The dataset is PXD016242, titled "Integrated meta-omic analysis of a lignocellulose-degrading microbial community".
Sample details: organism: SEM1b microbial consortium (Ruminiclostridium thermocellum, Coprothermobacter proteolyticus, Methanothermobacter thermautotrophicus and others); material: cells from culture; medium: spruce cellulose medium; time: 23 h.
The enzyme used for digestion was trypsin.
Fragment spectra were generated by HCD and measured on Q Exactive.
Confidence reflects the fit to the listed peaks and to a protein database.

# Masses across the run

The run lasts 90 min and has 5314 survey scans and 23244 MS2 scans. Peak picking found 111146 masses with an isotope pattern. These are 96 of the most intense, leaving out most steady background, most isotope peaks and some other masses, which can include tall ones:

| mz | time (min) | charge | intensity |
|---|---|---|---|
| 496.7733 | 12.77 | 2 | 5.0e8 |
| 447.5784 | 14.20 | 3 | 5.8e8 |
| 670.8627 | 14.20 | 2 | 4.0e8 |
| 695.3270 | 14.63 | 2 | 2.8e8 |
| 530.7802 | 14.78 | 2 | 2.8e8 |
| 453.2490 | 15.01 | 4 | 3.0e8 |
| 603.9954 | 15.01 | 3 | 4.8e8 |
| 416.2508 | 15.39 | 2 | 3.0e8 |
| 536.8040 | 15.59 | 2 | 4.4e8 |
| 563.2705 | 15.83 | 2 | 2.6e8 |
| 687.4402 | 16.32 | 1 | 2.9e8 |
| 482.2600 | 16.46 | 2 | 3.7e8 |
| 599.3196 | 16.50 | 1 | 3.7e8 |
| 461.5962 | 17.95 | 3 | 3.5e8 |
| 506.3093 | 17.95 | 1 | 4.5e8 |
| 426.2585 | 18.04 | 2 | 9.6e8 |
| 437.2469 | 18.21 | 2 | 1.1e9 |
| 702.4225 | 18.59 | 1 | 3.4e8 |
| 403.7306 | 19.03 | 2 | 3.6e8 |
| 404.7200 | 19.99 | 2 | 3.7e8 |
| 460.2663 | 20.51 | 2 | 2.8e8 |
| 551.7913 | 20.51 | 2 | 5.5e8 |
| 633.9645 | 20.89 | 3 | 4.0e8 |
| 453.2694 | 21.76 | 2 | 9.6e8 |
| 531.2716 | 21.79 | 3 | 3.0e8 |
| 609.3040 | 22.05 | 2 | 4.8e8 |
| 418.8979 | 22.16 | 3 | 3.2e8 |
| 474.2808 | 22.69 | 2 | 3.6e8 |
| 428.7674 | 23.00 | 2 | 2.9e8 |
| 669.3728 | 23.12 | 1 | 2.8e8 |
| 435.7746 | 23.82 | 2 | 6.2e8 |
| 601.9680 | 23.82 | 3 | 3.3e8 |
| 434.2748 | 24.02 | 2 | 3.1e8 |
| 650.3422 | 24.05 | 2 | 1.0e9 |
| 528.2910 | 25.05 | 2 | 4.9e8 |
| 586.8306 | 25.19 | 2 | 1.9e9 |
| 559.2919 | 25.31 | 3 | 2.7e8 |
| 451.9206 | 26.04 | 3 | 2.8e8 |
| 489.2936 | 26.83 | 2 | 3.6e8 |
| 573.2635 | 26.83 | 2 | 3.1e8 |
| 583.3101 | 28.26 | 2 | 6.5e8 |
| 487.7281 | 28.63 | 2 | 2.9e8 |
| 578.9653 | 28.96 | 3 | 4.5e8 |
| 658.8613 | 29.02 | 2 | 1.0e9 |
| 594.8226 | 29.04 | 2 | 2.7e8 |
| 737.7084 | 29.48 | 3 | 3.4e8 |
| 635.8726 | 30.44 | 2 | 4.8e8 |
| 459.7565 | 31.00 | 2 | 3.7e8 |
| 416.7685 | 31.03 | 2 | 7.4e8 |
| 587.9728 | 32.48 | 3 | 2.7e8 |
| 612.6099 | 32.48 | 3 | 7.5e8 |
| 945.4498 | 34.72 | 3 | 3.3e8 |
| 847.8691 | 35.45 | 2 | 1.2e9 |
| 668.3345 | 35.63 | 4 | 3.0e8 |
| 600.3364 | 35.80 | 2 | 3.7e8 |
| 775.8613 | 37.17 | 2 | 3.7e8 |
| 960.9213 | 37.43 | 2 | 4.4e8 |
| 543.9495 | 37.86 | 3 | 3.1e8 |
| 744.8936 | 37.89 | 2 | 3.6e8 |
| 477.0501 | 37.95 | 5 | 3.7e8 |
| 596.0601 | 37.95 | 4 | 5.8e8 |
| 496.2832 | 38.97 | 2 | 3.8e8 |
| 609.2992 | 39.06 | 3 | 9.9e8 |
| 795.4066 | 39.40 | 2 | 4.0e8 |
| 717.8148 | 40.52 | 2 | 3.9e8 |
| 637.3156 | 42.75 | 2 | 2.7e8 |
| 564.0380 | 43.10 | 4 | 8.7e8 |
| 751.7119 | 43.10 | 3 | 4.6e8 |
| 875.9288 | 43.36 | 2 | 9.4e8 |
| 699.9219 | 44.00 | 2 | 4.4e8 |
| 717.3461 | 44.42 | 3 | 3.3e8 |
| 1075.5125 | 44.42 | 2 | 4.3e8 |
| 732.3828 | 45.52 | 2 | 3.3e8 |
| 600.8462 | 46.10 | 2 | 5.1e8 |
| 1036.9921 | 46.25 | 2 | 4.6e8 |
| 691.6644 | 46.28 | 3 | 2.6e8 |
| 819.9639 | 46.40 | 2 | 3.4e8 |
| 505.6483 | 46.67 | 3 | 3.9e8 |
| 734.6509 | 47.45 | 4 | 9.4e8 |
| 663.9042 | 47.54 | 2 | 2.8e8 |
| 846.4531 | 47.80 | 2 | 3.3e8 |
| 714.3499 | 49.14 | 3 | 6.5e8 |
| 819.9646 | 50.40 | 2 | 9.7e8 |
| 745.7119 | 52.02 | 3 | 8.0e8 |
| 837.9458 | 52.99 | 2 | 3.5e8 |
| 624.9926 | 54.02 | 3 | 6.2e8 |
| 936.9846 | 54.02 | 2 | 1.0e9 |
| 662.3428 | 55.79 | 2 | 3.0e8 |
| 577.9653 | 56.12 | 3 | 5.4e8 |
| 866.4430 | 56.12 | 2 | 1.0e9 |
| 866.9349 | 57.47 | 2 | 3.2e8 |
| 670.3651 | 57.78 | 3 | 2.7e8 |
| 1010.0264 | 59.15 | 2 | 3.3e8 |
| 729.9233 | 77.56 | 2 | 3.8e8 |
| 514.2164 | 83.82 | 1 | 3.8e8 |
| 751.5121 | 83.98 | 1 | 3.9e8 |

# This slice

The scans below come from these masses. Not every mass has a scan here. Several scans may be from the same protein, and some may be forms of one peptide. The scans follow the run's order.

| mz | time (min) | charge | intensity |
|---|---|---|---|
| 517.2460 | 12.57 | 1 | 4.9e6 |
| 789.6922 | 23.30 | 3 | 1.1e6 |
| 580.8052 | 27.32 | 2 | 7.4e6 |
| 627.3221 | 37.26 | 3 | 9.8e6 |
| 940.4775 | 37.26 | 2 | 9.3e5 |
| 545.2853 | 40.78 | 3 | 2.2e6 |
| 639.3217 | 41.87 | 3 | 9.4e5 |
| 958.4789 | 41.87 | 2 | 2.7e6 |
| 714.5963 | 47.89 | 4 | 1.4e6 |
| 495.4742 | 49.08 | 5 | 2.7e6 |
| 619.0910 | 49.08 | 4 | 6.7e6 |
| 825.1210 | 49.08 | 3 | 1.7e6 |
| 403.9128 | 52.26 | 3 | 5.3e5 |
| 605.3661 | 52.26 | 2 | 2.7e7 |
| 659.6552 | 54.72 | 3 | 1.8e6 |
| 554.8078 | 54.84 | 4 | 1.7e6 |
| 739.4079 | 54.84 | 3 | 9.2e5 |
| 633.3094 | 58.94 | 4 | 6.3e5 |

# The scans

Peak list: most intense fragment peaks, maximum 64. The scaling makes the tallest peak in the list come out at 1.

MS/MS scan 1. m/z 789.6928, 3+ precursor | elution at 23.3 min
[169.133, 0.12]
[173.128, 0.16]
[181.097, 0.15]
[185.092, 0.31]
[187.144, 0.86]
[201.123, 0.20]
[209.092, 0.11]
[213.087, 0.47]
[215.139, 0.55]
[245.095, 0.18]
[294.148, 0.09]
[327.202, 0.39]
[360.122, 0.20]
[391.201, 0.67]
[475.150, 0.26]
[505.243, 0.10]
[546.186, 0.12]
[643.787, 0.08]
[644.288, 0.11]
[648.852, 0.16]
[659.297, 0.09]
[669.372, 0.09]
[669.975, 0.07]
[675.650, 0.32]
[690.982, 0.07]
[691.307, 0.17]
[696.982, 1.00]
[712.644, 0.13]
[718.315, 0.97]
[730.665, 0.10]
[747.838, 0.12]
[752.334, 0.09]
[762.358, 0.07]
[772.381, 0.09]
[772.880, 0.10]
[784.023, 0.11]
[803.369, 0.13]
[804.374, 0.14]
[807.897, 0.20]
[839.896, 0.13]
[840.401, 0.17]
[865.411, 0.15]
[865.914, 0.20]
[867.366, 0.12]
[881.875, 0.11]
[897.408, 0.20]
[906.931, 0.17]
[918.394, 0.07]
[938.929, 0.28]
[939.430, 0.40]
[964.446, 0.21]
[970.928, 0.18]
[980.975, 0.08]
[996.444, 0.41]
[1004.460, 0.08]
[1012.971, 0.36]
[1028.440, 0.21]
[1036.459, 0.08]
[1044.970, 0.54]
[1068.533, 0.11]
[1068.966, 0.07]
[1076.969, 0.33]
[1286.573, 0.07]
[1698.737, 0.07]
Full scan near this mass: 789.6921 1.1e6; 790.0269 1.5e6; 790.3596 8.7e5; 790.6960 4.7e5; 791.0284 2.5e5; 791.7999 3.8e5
Best candidate: LTPDM[+15.9949]DALIRQDDNTM[+31.9898]NPMK, 0.25 or LTPDM[+15.9949]DALIRQDDNTMNPM[+31.9898]K, 0.15
The peaks do not settle the modification site.
Assigned peaks under the best match: 718.315 y18^3+, 187.144 a2, 215.139 b2, 1044.970 y18-CH4SO^2+, 996.444 y17-CH4SO^2+, 939.430 y16-CH4SO^2+ 13C, 1076.969 y18^2+, 938.929 y16-CH4SO^2+, 475.150 internal-PDM[+15.9949]D, 1028.440 y17^2+, 360.122 internal-PDM[+15.9949], 897.408 y15^2+, 970.928 y16^2+, 840.401 y14^2+ 13C, 804.374 y13^2+, 839.896 y14^2+, 747.838 y12^2+, 546.186 internal-PDM[+15.9949]DA, 867.366 y7, 784.023 prec-NH3^3+, 1036.459 b18-H2O^2+

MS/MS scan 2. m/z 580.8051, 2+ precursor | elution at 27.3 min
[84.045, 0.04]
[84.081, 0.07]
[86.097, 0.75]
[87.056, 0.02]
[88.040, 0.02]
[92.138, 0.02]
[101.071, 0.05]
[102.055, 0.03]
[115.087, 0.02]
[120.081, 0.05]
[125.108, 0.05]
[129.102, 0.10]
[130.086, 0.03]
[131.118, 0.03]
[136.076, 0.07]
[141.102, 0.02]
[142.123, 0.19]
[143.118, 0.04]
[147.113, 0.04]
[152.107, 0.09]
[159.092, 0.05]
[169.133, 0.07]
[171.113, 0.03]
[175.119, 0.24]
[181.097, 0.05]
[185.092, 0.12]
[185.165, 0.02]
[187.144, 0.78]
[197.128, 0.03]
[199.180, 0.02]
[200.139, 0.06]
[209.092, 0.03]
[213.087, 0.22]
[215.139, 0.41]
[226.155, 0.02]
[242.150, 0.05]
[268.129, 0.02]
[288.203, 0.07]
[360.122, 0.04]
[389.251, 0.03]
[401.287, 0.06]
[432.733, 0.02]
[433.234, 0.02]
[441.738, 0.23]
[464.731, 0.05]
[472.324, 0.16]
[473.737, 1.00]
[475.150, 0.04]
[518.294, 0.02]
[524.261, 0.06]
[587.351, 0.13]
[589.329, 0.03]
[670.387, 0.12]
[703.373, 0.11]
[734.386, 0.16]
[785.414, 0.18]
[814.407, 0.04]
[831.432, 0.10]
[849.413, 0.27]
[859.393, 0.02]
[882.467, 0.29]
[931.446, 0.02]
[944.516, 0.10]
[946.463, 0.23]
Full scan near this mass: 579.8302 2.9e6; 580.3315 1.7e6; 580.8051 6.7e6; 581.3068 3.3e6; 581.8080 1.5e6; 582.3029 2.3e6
Best candidate: LTPDM[+15.9949]DALIR, 0.99
Assigned peaks: 473.737 y8^2+, 187.144 a2, 86.097 Imm-L/I, 215.139 b2, 882.467 y8-CH4SO, 849.413 y7, 175.119 y1, 441.738 y8-CH4SO^2+, 946.463 y8, 213.087 internal-PD, 785.414 y7-CH4SO, 472.324 y4, 734.386 y6, 587.351 y5, 670.387 y6-CH4SO, 185.092 internal-PD-CO, 288.203 y2, 401.287 y3, 524.261 y9^2+, 464.731 y8-H2O^2+, 360.122 internal-PDM[+15.9949], 475.150 internal-PDM[+15.9949]D, 197.128 b2-H2O, 88.040 Imm-D

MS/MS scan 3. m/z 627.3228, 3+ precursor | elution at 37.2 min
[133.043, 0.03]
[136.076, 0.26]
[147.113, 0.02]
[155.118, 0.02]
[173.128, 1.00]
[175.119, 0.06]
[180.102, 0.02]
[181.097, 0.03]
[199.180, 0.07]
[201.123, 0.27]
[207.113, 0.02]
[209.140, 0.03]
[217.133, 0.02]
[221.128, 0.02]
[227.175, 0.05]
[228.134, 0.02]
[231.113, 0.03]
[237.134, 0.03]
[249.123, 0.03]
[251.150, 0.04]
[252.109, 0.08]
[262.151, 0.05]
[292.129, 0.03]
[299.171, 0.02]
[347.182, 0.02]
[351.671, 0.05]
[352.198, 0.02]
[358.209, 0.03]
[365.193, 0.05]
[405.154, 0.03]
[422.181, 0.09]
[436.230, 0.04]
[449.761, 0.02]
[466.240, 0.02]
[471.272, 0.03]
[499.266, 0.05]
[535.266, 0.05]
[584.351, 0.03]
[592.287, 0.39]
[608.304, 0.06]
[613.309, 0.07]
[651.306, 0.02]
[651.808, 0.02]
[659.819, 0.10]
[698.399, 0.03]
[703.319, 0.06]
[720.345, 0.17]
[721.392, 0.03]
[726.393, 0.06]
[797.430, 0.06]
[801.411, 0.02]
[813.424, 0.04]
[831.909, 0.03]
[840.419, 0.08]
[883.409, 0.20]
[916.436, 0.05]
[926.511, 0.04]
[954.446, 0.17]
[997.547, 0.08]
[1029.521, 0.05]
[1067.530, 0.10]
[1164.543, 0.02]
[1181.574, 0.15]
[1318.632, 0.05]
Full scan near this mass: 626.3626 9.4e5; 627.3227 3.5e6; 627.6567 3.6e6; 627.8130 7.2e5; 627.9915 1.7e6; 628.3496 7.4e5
Best candidate: TVFTIHNLAYQGLC[+57.0215]SR, 0.99
Assigned peaks: 173.128 a2, 592.287 y5, 201.123 b2, 136.076 Imm-Y, 883.409 y7, 720.345 y6, 954.446 y8, 1181.574 y10, 659.819 y11^2+, 1067.530 y9, 422.181 y3, 997.547 b9, 252.109 internal-HN, 840.419 y14^2+, 703.319 y6-NH3, 175.119 y1, 351.671 y6-H2O^2+, 365.193 internal-IHN, 1318.632 y11, 535.266 y4, 262.151 y2, 499.266 internal-FTIH, 813.424 b7, 926.511 b8, 251.150 internal-IH, 436.230 internal-HNLA, 249.123 internal-FT, 292.129 internal-YQ, 405.154 y3-NH3, 831.909 y14-NH3^2+, 231.113 internal-FT-H2O, 133.043 Imm-C(cam), 221.128 internal-FT-CO, 466.240 internal-TIHN, 352.198 internal-TIH, 228.134 internal-NL, 651.808 y11-NH3^2+ 13C, 1164.543 y10-NH3, 299.171 internal-NLA, 651.306 y11-NH3^2+

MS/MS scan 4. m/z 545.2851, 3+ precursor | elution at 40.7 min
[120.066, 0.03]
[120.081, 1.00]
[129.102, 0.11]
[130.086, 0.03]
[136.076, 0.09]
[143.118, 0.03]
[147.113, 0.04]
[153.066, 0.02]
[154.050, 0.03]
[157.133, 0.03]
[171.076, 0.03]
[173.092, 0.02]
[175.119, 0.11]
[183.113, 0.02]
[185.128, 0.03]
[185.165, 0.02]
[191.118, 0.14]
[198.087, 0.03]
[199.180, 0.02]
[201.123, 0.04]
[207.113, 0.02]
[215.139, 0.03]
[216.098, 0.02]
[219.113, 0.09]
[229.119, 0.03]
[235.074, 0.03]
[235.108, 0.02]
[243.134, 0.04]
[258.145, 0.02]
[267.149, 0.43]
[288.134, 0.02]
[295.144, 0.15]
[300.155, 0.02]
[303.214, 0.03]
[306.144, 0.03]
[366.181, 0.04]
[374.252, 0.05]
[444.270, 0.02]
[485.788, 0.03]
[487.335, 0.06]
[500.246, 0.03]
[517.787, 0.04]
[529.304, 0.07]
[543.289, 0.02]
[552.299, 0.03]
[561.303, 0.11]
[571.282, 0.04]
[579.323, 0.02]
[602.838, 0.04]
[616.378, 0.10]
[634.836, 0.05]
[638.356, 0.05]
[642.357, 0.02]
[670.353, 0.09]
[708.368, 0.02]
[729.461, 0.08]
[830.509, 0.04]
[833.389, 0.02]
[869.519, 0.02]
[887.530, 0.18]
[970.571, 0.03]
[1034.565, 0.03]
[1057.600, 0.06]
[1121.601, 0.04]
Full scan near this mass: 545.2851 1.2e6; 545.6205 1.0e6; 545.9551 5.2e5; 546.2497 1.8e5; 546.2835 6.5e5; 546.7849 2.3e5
Best candidate: FFAFSM[+15.9949]GTLELAKR, 0.99
Assigned peaks: 120.081 Imm-F, 267.149 a2, 887.530 y8, 295.144 b2, 191.118 internal-FA-CO, 175.119 y1, 561.303 y10^2+, 616.378 y5, 670.353 y12^2+, 219.113 internal-FA, 729.461 y6, 529.304 y10-CH4SO^2+, 487.335 y4, 1057.600 y10-CH4SO, 374.252 y3, 638.356 y12-CH4SO^2+, 634.836 y11^2+, 1121.601 y10, 830.509 y7, 602.838 y11-CH4SO^2+, 366.181 b3, 517.787 y9^2+, 243.134 internal-LE, 215.139 internal-TL, 306.144 internal-AFS, 185.128 internal-LA, 485.788 y9-CH4SO^2+, 552.299 y10-H2O^2+, 235.074 internal-SM[+15.9949], 303.214 y2, 157.133 internal-LA-CO, 970.571 y9-CH4SO, 1034.565 y9, 288.134 internal-AFS-H2O, 207.113 internal-FS-CO, 869.519 y8-H2O, 444.270 y8^2+, 235.108 internal-FS

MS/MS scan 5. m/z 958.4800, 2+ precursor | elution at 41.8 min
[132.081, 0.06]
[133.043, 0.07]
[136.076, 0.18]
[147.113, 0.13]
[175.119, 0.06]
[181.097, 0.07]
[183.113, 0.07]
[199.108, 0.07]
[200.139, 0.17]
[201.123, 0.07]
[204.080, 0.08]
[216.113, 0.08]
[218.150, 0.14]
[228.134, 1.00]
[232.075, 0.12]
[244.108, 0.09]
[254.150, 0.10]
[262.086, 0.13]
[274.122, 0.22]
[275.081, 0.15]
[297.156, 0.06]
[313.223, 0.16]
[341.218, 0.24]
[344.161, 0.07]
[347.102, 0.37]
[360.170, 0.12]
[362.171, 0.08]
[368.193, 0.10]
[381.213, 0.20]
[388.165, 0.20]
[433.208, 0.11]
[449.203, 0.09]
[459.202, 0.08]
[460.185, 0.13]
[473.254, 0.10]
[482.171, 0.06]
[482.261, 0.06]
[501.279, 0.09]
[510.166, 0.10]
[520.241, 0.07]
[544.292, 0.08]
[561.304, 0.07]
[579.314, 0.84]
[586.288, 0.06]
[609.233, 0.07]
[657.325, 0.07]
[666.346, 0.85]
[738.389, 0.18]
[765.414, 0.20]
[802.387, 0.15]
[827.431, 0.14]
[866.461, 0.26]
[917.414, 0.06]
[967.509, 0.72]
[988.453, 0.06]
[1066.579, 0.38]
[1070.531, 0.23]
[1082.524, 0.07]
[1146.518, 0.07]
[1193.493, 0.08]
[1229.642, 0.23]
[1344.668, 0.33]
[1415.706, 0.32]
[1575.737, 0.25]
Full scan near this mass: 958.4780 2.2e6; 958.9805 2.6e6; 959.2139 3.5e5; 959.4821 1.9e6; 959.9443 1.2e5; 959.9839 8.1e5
Best candidate: GGILC[+57.0215]ADYVTTVSPTYAK, 0.99
Assigned peaks: 228.134 b3, 666.346 y6, 579.314 y5, 967.509 y9, 1066.579 y10, 347.102 internal-C[+57.0215]AD, 1344.668 y12, 1415.706 y13, 866.461 y8, 1575.737 y14, 341.218 b4, 1229.642 y11, 274.122 internal-LC[+57.0215], 381.213 y3, 765.414 y7, 136.076 Imm-Y, 200.139 a3, 313.223 a4, 218.150 y2, 460.185 internal-LC[+57.0215]AD, 147.113 y1, 232.075 internal-C[+57.0215]A, 433.208 internal-PTYA, 510.166 internal-C[+57.0215]ADY, 449.203 internal-ADYV, 204.080 internal-C[+57.0215]A-CO, 362.171 internal-PTY, 133.043 Imm-C(cam), 344.161 internal-PTY-H2O, 201.123 y2-NH3, 199.108 internal-PT, 561.304 y5-H2O, 181.097 internal-PT-H2O, 482.261 y4

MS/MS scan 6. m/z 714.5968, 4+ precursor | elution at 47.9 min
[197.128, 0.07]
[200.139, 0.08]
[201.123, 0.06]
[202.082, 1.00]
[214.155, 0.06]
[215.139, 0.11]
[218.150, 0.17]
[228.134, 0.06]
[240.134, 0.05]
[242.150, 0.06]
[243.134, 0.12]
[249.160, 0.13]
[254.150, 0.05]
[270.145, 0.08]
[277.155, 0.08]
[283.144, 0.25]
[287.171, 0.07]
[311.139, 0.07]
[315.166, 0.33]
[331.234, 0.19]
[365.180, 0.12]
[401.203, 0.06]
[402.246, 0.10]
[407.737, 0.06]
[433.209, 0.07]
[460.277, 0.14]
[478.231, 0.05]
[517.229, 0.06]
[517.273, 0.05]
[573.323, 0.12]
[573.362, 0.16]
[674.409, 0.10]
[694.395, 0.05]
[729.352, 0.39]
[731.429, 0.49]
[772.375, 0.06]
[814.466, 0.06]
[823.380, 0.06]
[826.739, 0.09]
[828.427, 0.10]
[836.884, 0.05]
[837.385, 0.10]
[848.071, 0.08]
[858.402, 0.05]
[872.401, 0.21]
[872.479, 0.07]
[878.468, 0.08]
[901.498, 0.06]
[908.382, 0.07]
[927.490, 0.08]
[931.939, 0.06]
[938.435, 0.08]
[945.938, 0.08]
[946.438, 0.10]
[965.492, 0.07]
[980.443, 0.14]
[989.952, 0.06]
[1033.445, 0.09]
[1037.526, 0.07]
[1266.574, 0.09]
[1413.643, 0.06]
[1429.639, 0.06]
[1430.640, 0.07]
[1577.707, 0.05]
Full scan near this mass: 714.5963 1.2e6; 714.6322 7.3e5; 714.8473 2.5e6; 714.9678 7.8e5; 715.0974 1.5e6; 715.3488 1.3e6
Best candidate: SNIYGEKDDAERFFAFSM[+15.9949]GTLELAK, 0.99
Assigned peaks: 202.082 b2, 731.429 y7, 315.166 b3, 872.401 b15^2+, 331.234 y3, 218.150 y2, 573.362 y5, 460.277 y4, 980.443 b17-H2O^2+, 249.160 internal-IY-CO, 243.134 internal-LE, 215.139 internal-TL, 946.438 b16^2+ 13C, 837.385 b14^2+ 13C, 674.409 y6, 200.139 y2-H2O, 878.468 y8, 945.938 b16^2+, 277.155 internal-IY, 197.128 internal-TL-H2O, 965.492 y9, 287.171 a3, 201.123 y2-NH3, 401.203 internal-GTLE, 228.134 internal-NI, 814.466 y8-CH4SO, 901.498 y9-CH4SO, 836.884 b14^2+, 478.231 b4

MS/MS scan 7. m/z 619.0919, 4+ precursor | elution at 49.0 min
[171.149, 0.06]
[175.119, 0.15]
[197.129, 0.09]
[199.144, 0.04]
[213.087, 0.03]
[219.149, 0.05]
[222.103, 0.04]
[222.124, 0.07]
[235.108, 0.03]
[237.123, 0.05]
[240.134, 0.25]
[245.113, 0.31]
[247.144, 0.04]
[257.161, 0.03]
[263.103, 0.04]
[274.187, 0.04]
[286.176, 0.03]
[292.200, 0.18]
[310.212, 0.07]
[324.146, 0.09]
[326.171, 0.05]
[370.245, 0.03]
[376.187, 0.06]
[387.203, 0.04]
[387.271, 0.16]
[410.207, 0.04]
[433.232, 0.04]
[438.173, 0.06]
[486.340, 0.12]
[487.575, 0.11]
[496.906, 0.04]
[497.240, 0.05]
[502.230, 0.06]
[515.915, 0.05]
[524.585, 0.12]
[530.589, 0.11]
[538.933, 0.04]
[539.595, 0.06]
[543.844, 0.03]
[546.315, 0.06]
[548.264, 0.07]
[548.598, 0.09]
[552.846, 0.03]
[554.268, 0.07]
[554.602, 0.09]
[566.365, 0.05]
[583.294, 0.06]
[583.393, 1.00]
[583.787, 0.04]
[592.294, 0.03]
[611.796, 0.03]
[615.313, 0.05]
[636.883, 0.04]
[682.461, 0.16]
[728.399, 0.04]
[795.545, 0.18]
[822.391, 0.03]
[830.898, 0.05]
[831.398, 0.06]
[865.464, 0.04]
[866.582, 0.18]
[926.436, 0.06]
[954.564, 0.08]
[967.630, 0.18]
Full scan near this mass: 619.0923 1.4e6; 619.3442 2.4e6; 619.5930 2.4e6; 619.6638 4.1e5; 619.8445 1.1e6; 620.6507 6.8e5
Best candidate: EKFDILHANDWHTALVPVLVR, 0.99
Assigned peaks: 583.393 y5, 240.134 b2-H2O, 866.582 y8, 795.545 y7, 292.200 y5^2+, 967.630 y9, 387.271 y3, 682.461 y6, 175.119 y1, 486.340 y4, 324.146 internal-WH, 197.129 internal-VP, 310.212 internal-LVP, 438.173 internal-HAND, 502.230 b4-H2O, 376.187 internal-FDI, 831.398 b14-H2O^2+ 13C, 615.313 b5-H2O, 830.898 b14-H2O^2+, 566.365 y5-NH3, 728.399 b6-H2O, 387.203 b3-H2O, 433.232 b7-H2O^2+, 274.187 y2, 263.103 internal-FD, 865.464 b7-H2O, 636.883 y11-H2O^2+, 543.844 y10-H2O^2+, 592.294 b10^2+, 286.176 internal-TAL, 370.245 y3-NH3, 552.846 y10^2+, 235.108 internal-FD-CO, 257.161 y2-NH3

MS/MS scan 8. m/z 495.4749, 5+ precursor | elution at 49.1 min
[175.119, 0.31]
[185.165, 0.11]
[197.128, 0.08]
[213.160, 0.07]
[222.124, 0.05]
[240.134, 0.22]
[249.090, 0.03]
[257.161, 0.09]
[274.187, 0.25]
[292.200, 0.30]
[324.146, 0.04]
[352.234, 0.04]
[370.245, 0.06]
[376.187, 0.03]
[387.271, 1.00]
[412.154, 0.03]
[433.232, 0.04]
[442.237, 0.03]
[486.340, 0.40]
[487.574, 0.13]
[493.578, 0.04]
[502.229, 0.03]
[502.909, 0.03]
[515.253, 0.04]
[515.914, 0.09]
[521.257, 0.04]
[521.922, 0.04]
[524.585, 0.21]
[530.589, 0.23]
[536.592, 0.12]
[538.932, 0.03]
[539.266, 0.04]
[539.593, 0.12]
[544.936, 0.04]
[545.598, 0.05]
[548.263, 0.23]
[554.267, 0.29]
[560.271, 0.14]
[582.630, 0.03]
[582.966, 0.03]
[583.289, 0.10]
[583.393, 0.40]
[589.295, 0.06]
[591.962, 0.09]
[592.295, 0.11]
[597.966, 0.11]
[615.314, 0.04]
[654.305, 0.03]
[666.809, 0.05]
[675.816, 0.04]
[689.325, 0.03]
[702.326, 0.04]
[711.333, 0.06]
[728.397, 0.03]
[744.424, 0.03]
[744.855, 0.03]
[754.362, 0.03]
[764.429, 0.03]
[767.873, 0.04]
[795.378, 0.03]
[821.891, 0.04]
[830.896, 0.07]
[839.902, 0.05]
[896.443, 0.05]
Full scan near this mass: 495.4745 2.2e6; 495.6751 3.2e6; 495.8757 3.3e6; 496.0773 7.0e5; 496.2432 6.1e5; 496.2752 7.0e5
Same neutral mass as scan 7, at another charge and at about the same time. Recurring here: scan 7's b10^2+, y1, y2, y3, y4, y5 and y5^2+.
Best candidate: EKFDILHANDWHTALVPVLVR, 0.99
Assigned peaks: 387.271 y3, 583.393 y5, 486.340 y4, 175.119 y1, 292.200 y5^2+, 274.187 y2, 240.134 b2-H2O, 560.271 b14^3+, 536.592 b13^3+, 592.295 b10^2+, 185.165 internal-LV-CO, 597.966 b15^3+, 583.289 b10-H2O^2+, 257.161 y2-NH3, 197.128 internal-VP, 213.160 internal-LV, 830.896 b14-H2O^2+, 370.245 y3-NH3, 896.443 b15^2+, 839.902 b14^2+, 433.232 b7-H2O^2+, 324.146 internal-WH, 615.314 b5-H2O, 502.909 b12^3+, 502.229 b4-H2O, 744.855 b12-H2O^2+, 795.378 b13-H2O^2+, 728.397 b6-H2O, 376.187 internal-FDI, 442.237 b7^2+

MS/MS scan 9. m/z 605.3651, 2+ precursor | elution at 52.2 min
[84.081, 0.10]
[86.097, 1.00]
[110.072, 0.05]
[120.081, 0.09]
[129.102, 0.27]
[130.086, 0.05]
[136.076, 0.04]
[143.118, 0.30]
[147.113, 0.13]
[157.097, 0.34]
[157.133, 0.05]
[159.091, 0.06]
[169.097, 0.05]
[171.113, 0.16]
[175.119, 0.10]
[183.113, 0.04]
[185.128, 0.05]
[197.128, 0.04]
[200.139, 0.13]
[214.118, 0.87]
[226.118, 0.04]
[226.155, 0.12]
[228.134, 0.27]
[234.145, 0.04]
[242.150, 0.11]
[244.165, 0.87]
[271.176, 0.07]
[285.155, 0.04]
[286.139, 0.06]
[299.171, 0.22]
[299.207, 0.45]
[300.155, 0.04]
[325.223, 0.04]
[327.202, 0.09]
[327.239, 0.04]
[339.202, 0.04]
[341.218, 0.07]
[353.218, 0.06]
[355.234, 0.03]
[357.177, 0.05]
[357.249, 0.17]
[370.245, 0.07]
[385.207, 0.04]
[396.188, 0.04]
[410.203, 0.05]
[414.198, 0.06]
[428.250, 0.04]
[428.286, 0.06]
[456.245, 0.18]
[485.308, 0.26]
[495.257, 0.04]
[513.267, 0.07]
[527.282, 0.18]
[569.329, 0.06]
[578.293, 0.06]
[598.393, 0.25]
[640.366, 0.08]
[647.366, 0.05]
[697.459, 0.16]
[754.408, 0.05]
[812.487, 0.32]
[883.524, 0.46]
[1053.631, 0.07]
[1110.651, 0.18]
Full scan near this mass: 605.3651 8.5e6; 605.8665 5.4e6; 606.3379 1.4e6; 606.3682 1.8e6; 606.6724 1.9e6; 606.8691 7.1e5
Best candidate: VGGLADVLGALPK, 0.99
Assigned peaks: 86.097 Imm-L/I, 214.118 b3, 244.165 y2, 883.524 y9, 299.207 a4, 157.097 b2, 812.487 y8, 143.118 internal-GL-CO, 228.134 internal-GGL, 129.102 a2, 485.308 y5, 598.393 y6, 299.171 internal-GGLA, 1110.651 y12, 357.249 y3, 697.459 y7, 171.113 internal-GL, 147.113 y1, 226.155 y2-H2O, 242.150 internal-GLA, 84.081 Imm-K-NH3, 327.202 b4, 513.267 b6, 1053.631 y11, 341.218 internal-VLGA, 428.286 y4, 286.139 internal-ADV, 130.086 y1-NH3, 185.128 internal-LA, 157.133 internal-LA-CO, 357.177 internal-GLAD, 385.207 internal-DVLG, 495.257 b6-H2O, 339.202 internal-GALP, 300.155 internal-LAD, 355.234 internal-LGAL

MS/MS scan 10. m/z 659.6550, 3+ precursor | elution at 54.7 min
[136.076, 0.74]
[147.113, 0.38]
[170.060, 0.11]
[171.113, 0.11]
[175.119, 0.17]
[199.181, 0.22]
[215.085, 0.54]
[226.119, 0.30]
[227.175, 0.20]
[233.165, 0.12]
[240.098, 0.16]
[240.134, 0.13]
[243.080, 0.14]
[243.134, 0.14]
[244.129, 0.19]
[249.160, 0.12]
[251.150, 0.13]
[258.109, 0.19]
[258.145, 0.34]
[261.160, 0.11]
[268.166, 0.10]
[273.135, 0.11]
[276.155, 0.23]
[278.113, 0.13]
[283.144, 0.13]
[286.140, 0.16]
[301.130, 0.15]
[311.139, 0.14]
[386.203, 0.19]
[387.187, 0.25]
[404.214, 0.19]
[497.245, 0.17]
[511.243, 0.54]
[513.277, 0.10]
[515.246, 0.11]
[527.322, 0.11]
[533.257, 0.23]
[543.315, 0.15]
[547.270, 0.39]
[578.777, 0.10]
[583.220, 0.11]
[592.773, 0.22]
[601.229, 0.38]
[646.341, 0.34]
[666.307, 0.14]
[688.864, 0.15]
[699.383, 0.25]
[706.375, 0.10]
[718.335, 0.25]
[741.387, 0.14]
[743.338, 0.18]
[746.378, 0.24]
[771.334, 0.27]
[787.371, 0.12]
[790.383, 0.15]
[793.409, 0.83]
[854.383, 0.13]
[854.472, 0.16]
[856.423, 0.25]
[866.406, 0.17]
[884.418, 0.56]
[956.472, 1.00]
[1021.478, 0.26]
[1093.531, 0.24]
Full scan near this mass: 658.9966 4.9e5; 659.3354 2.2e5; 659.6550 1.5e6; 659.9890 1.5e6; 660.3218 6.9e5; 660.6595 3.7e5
Best candidate: C[+39.9949]VDKDGILHYFLEQEK, 0.75
Assigned peaks: 956.472 y7, 793.409 y6, 136.076 Imm-Y, 884.418 b8, 215.085 a2, 511.243 b9^2+, 547.270 y8^2+, 601.229 b5, 147.113 y1, 258.145 y2-H2O, 646.341 y5, 771.334 b7, 1021.478 b9, 856.423 a8, 387.187 y3-NH3, 746.378 y12^2+, 1093.531 y8, 533.257 y4, 276.155 y2, 199.181 internal-IL-CO, 592.773 b10^2+, 227.175 internal-IL, 404.214 y3, 386.203 y3-H2O, 258.109 internal-EQ, 244.129 internal-DK, 743.338 a7, 866.406 b8-H2O, 286.140 internal-DGI, 240.098 internal-EQ-H2O, 301.130 internal-HY, 688.864 y11^2+, 243.134 internal-LE, 666.307 b11^2+, 311.139 internal-YF, 243.080 b2, 251.150 internal-LH, 283.144 internal-YF-CO, 233.165 internal-FL-CO, 787.371 b13^2+, 583.220 b5-H2O, 261.160 internal-FL, 515.246 y4-H2O, 273.135 internal-HY-CO, 171.113 internal-GI

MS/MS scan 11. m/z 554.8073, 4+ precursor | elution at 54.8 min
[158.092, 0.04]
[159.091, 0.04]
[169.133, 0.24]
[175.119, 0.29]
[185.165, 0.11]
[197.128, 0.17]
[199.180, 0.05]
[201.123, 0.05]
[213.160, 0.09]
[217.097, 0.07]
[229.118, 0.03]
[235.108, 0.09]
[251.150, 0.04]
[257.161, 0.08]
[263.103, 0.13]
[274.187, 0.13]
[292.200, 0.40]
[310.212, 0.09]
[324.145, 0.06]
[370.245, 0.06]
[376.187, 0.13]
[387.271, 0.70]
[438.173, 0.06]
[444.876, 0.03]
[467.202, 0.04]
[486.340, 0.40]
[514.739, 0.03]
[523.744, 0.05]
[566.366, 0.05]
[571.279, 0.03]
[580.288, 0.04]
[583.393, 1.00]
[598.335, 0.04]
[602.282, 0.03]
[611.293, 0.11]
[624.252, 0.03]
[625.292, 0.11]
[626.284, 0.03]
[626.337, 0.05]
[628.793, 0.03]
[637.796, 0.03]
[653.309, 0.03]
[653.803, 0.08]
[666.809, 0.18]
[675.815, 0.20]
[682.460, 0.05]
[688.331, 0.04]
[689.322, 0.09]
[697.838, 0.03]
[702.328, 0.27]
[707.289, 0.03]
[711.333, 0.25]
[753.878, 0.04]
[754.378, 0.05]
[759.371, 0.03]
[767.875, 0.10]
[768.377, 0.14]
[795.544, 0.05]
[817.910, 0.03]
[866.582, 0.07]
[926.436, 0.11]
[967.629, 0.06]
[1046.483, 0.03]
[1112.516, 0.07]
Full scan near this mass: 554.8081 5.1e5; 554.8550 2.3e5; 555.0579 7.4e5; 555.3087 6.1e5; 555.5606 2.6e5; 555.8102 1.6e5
Against scan 8, this peptide measures about 257.14 Da lighter. Recurring here: scan 8's y1, y2, y3, y4, y5 and y5^2+. Moved by the same mass, divided by the ion's charge: scan 8's b14^2+ to 711.333 (b12^2+ here), b15^2+ to 767.875 (b13^2+ here).
Best candidate: FDILHANDWHTALVPVLVR, 0.99
Assigned peaks: 583.393 y5, 387.271 y3, 486.340 y4, 292.200 y5^2+, 175.119 y1, 702.328 b12-H2O^2+, 711.333 b12^2+, 169.133 internal-VP-CO, 675.815 b11^2+, 666.809 b11-H2O^2+, 197.128 internal-VP, 768.377 b13^2+ 13C, 263.103 b2, 274.187 y2, 376.187 b3, 926.436 b8, 625.292 b10^2+, 185.165 internal-LV-CO, 767.875 b13^2+, 310.212 internal-LVP, 235.108 a2, 213.160 internal-LV, 257.161 y2-NH3, 1112.516 b9, 866.582 y8, 967.629 y9, 438.173 internal-HAND, 370.245 y3-NH3, 324.145 internal-WH, 795.544 y7, 201.123 internal-DI-CO, 682.460 y6, 566.366 y5-NH3, 158.092 y1-NH3, 159.091 Imm-W, 251.150 internal-LH, 229.118 internal-DI

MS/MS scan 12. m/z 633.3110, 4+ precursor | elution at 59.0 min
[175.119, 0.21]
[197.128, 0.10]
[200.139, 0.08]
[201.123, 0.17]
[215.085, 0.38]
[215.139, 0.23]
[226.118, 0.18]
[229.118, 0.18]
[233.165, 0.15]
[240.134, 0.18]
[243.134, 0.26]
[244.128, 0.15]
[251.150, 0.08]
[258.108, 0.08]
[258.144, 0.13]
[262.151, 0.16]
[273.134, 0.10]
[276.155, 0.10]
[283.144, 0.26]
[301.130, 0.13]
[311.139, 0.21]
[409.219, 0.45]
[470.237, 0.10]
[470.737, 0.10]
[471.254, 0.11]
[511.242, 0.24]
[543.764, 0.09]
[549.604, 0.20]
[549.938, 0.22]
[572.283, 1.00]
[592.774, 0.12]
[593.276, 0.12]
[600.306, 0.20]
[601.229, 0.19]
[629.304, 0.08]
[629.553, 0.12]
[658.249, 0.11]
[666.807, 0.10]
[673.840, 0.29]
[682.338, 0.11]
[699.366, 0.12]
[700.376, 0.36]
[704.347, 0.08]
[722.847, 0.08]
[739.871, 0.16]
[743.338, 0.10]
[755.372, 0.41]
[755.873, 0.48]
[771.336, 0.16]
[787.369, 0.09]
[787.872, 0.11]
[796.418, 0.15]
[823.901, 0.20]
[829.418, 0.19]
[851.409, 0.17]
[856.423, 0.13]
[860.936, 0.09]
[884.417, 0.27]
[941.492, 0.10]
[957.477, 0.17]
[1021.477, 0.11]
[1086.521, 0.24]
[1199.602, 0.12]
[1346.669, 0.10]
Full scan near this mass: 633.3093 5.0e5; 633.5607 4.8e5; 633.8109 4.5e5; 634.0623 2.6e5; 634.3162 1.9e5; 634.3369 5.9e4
Best candidate: C[+39.9949]VDKDGILHYFLEQEKYFSR, 0.70
Assigned peaks: 572.283 y4, 755.873 y11^2+ 13C, 409.219 y3, 755.372 y11^2+, 215.085 a2, 700.376 y5, 673.840 y10^2+, 884.417 b8, 283.144 internal-YF-CO, 243.134 internal-LE, 1086.521 y8, 511.242 b9^2+, 215.139 internal-LE-CO, 549.938 y12^3+ 13C, 311.139 internal-YF, 175.119 y1, 823.901 y12^2+, 549.604 y12^3+, 600.306 y9^2+, 829.418 y6, 601.229 b5, 240.134 internal-EK-H2O, 957.477 y7, 262.151 y2, 771.336 b7, 244.128 internal-DK, 856.423 a8, 301.130 internal-HY, 258.144 internal-EK, 1199.602 y9, 593.276 b10^2+ 13C, 592.774 b10^2+, 787.872 b13^2+ 13C, 658.249 b6, 682.338 y16^3+, 1021.477 b9, 1346.669 y10, 743.338 a7, 470.737 y7-H2O^2+ 13C, 470.237 y7-H2O^2+, 273.134 internal-HY-CO, 787.369 b13^2+, 543.764 y8^2+, 258.108 internal-EQ, 722.847 b12^2+, 251.150 internal-LH

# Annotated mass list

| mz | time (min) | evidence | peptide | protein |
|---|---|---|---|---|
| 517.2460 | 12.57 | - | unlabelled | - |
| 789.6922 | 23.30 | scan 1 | LTPDM[+15.9949]DALIRQDDNTM[+31.9898]NPMK (only a guess) | glgA, if the peptide is right |
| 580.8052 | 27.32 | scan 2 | LTPDM[+15.9949]DALIR | glgA |
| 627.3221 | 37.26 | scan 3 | TVFTIHNLAYQGLC[+57.0215]SR | glgA |
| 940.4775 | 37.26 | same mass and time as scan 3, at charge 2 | TVFTIHNLAYQGLC[+57.0215]SR | glgA |
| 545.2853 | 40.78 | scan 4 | FFAFSM[+15.9949]GTLELAKR | glgA |
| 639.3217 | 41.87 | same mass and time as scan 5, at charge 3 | GGILC[+57.0215]ADYVTTVSPTYAK | glgA |
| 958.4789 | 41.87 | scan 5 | GGILC[+57.0215]ADYVTTVSPTYAK | glgA |
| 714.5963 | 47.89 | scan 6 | SNIYGEKDDAERFFAFSM[+15.9949]GTLELAK | glgA |
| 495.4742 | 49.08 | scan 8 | EKFDILHANDWHTALVPVLVR | glgA |
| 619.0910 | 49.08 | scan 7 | EKFDILHANDWHTALVPVLVR | glgA |
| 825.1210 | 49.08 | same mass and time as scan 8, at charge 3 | EKFDILHANDWHTALVPVLVR | glgA |
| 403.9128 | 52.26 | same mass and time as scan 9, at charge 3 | VGGLADVLGALPK | glgA |
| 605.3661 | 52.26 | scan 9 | VGGLADVLGALPK | glgA |
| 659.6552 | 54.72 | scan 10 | C[+39.9949]VDKDGILHYFLEQEK (uncertain) | glgA, if the peptide is right |
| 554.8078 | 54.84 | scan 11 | FDILHANDWHTALVPVLVR | glgA |
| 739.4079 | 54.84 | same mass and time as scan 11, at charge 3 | FDILHANDWHTALVPVLVR | glgA |
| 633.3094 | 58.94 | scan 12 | C[+39.9949]VDKDGILHYFLEQEKYFSR (uncertain) | glgA, if the peptide is right |

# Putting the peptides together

- Scans 2, 3, 4, 5, 6, 7, 8, 9 and 11: 8 peptides of Glycogen synthase (glgA, B5YA13, Coprothermobacter proteolyticus). These scans cover residues 19-31, 99-145, 153-168, 176-185 and 196-213 of its 467 residues. Scans 1, 10 and 12 may belong here too.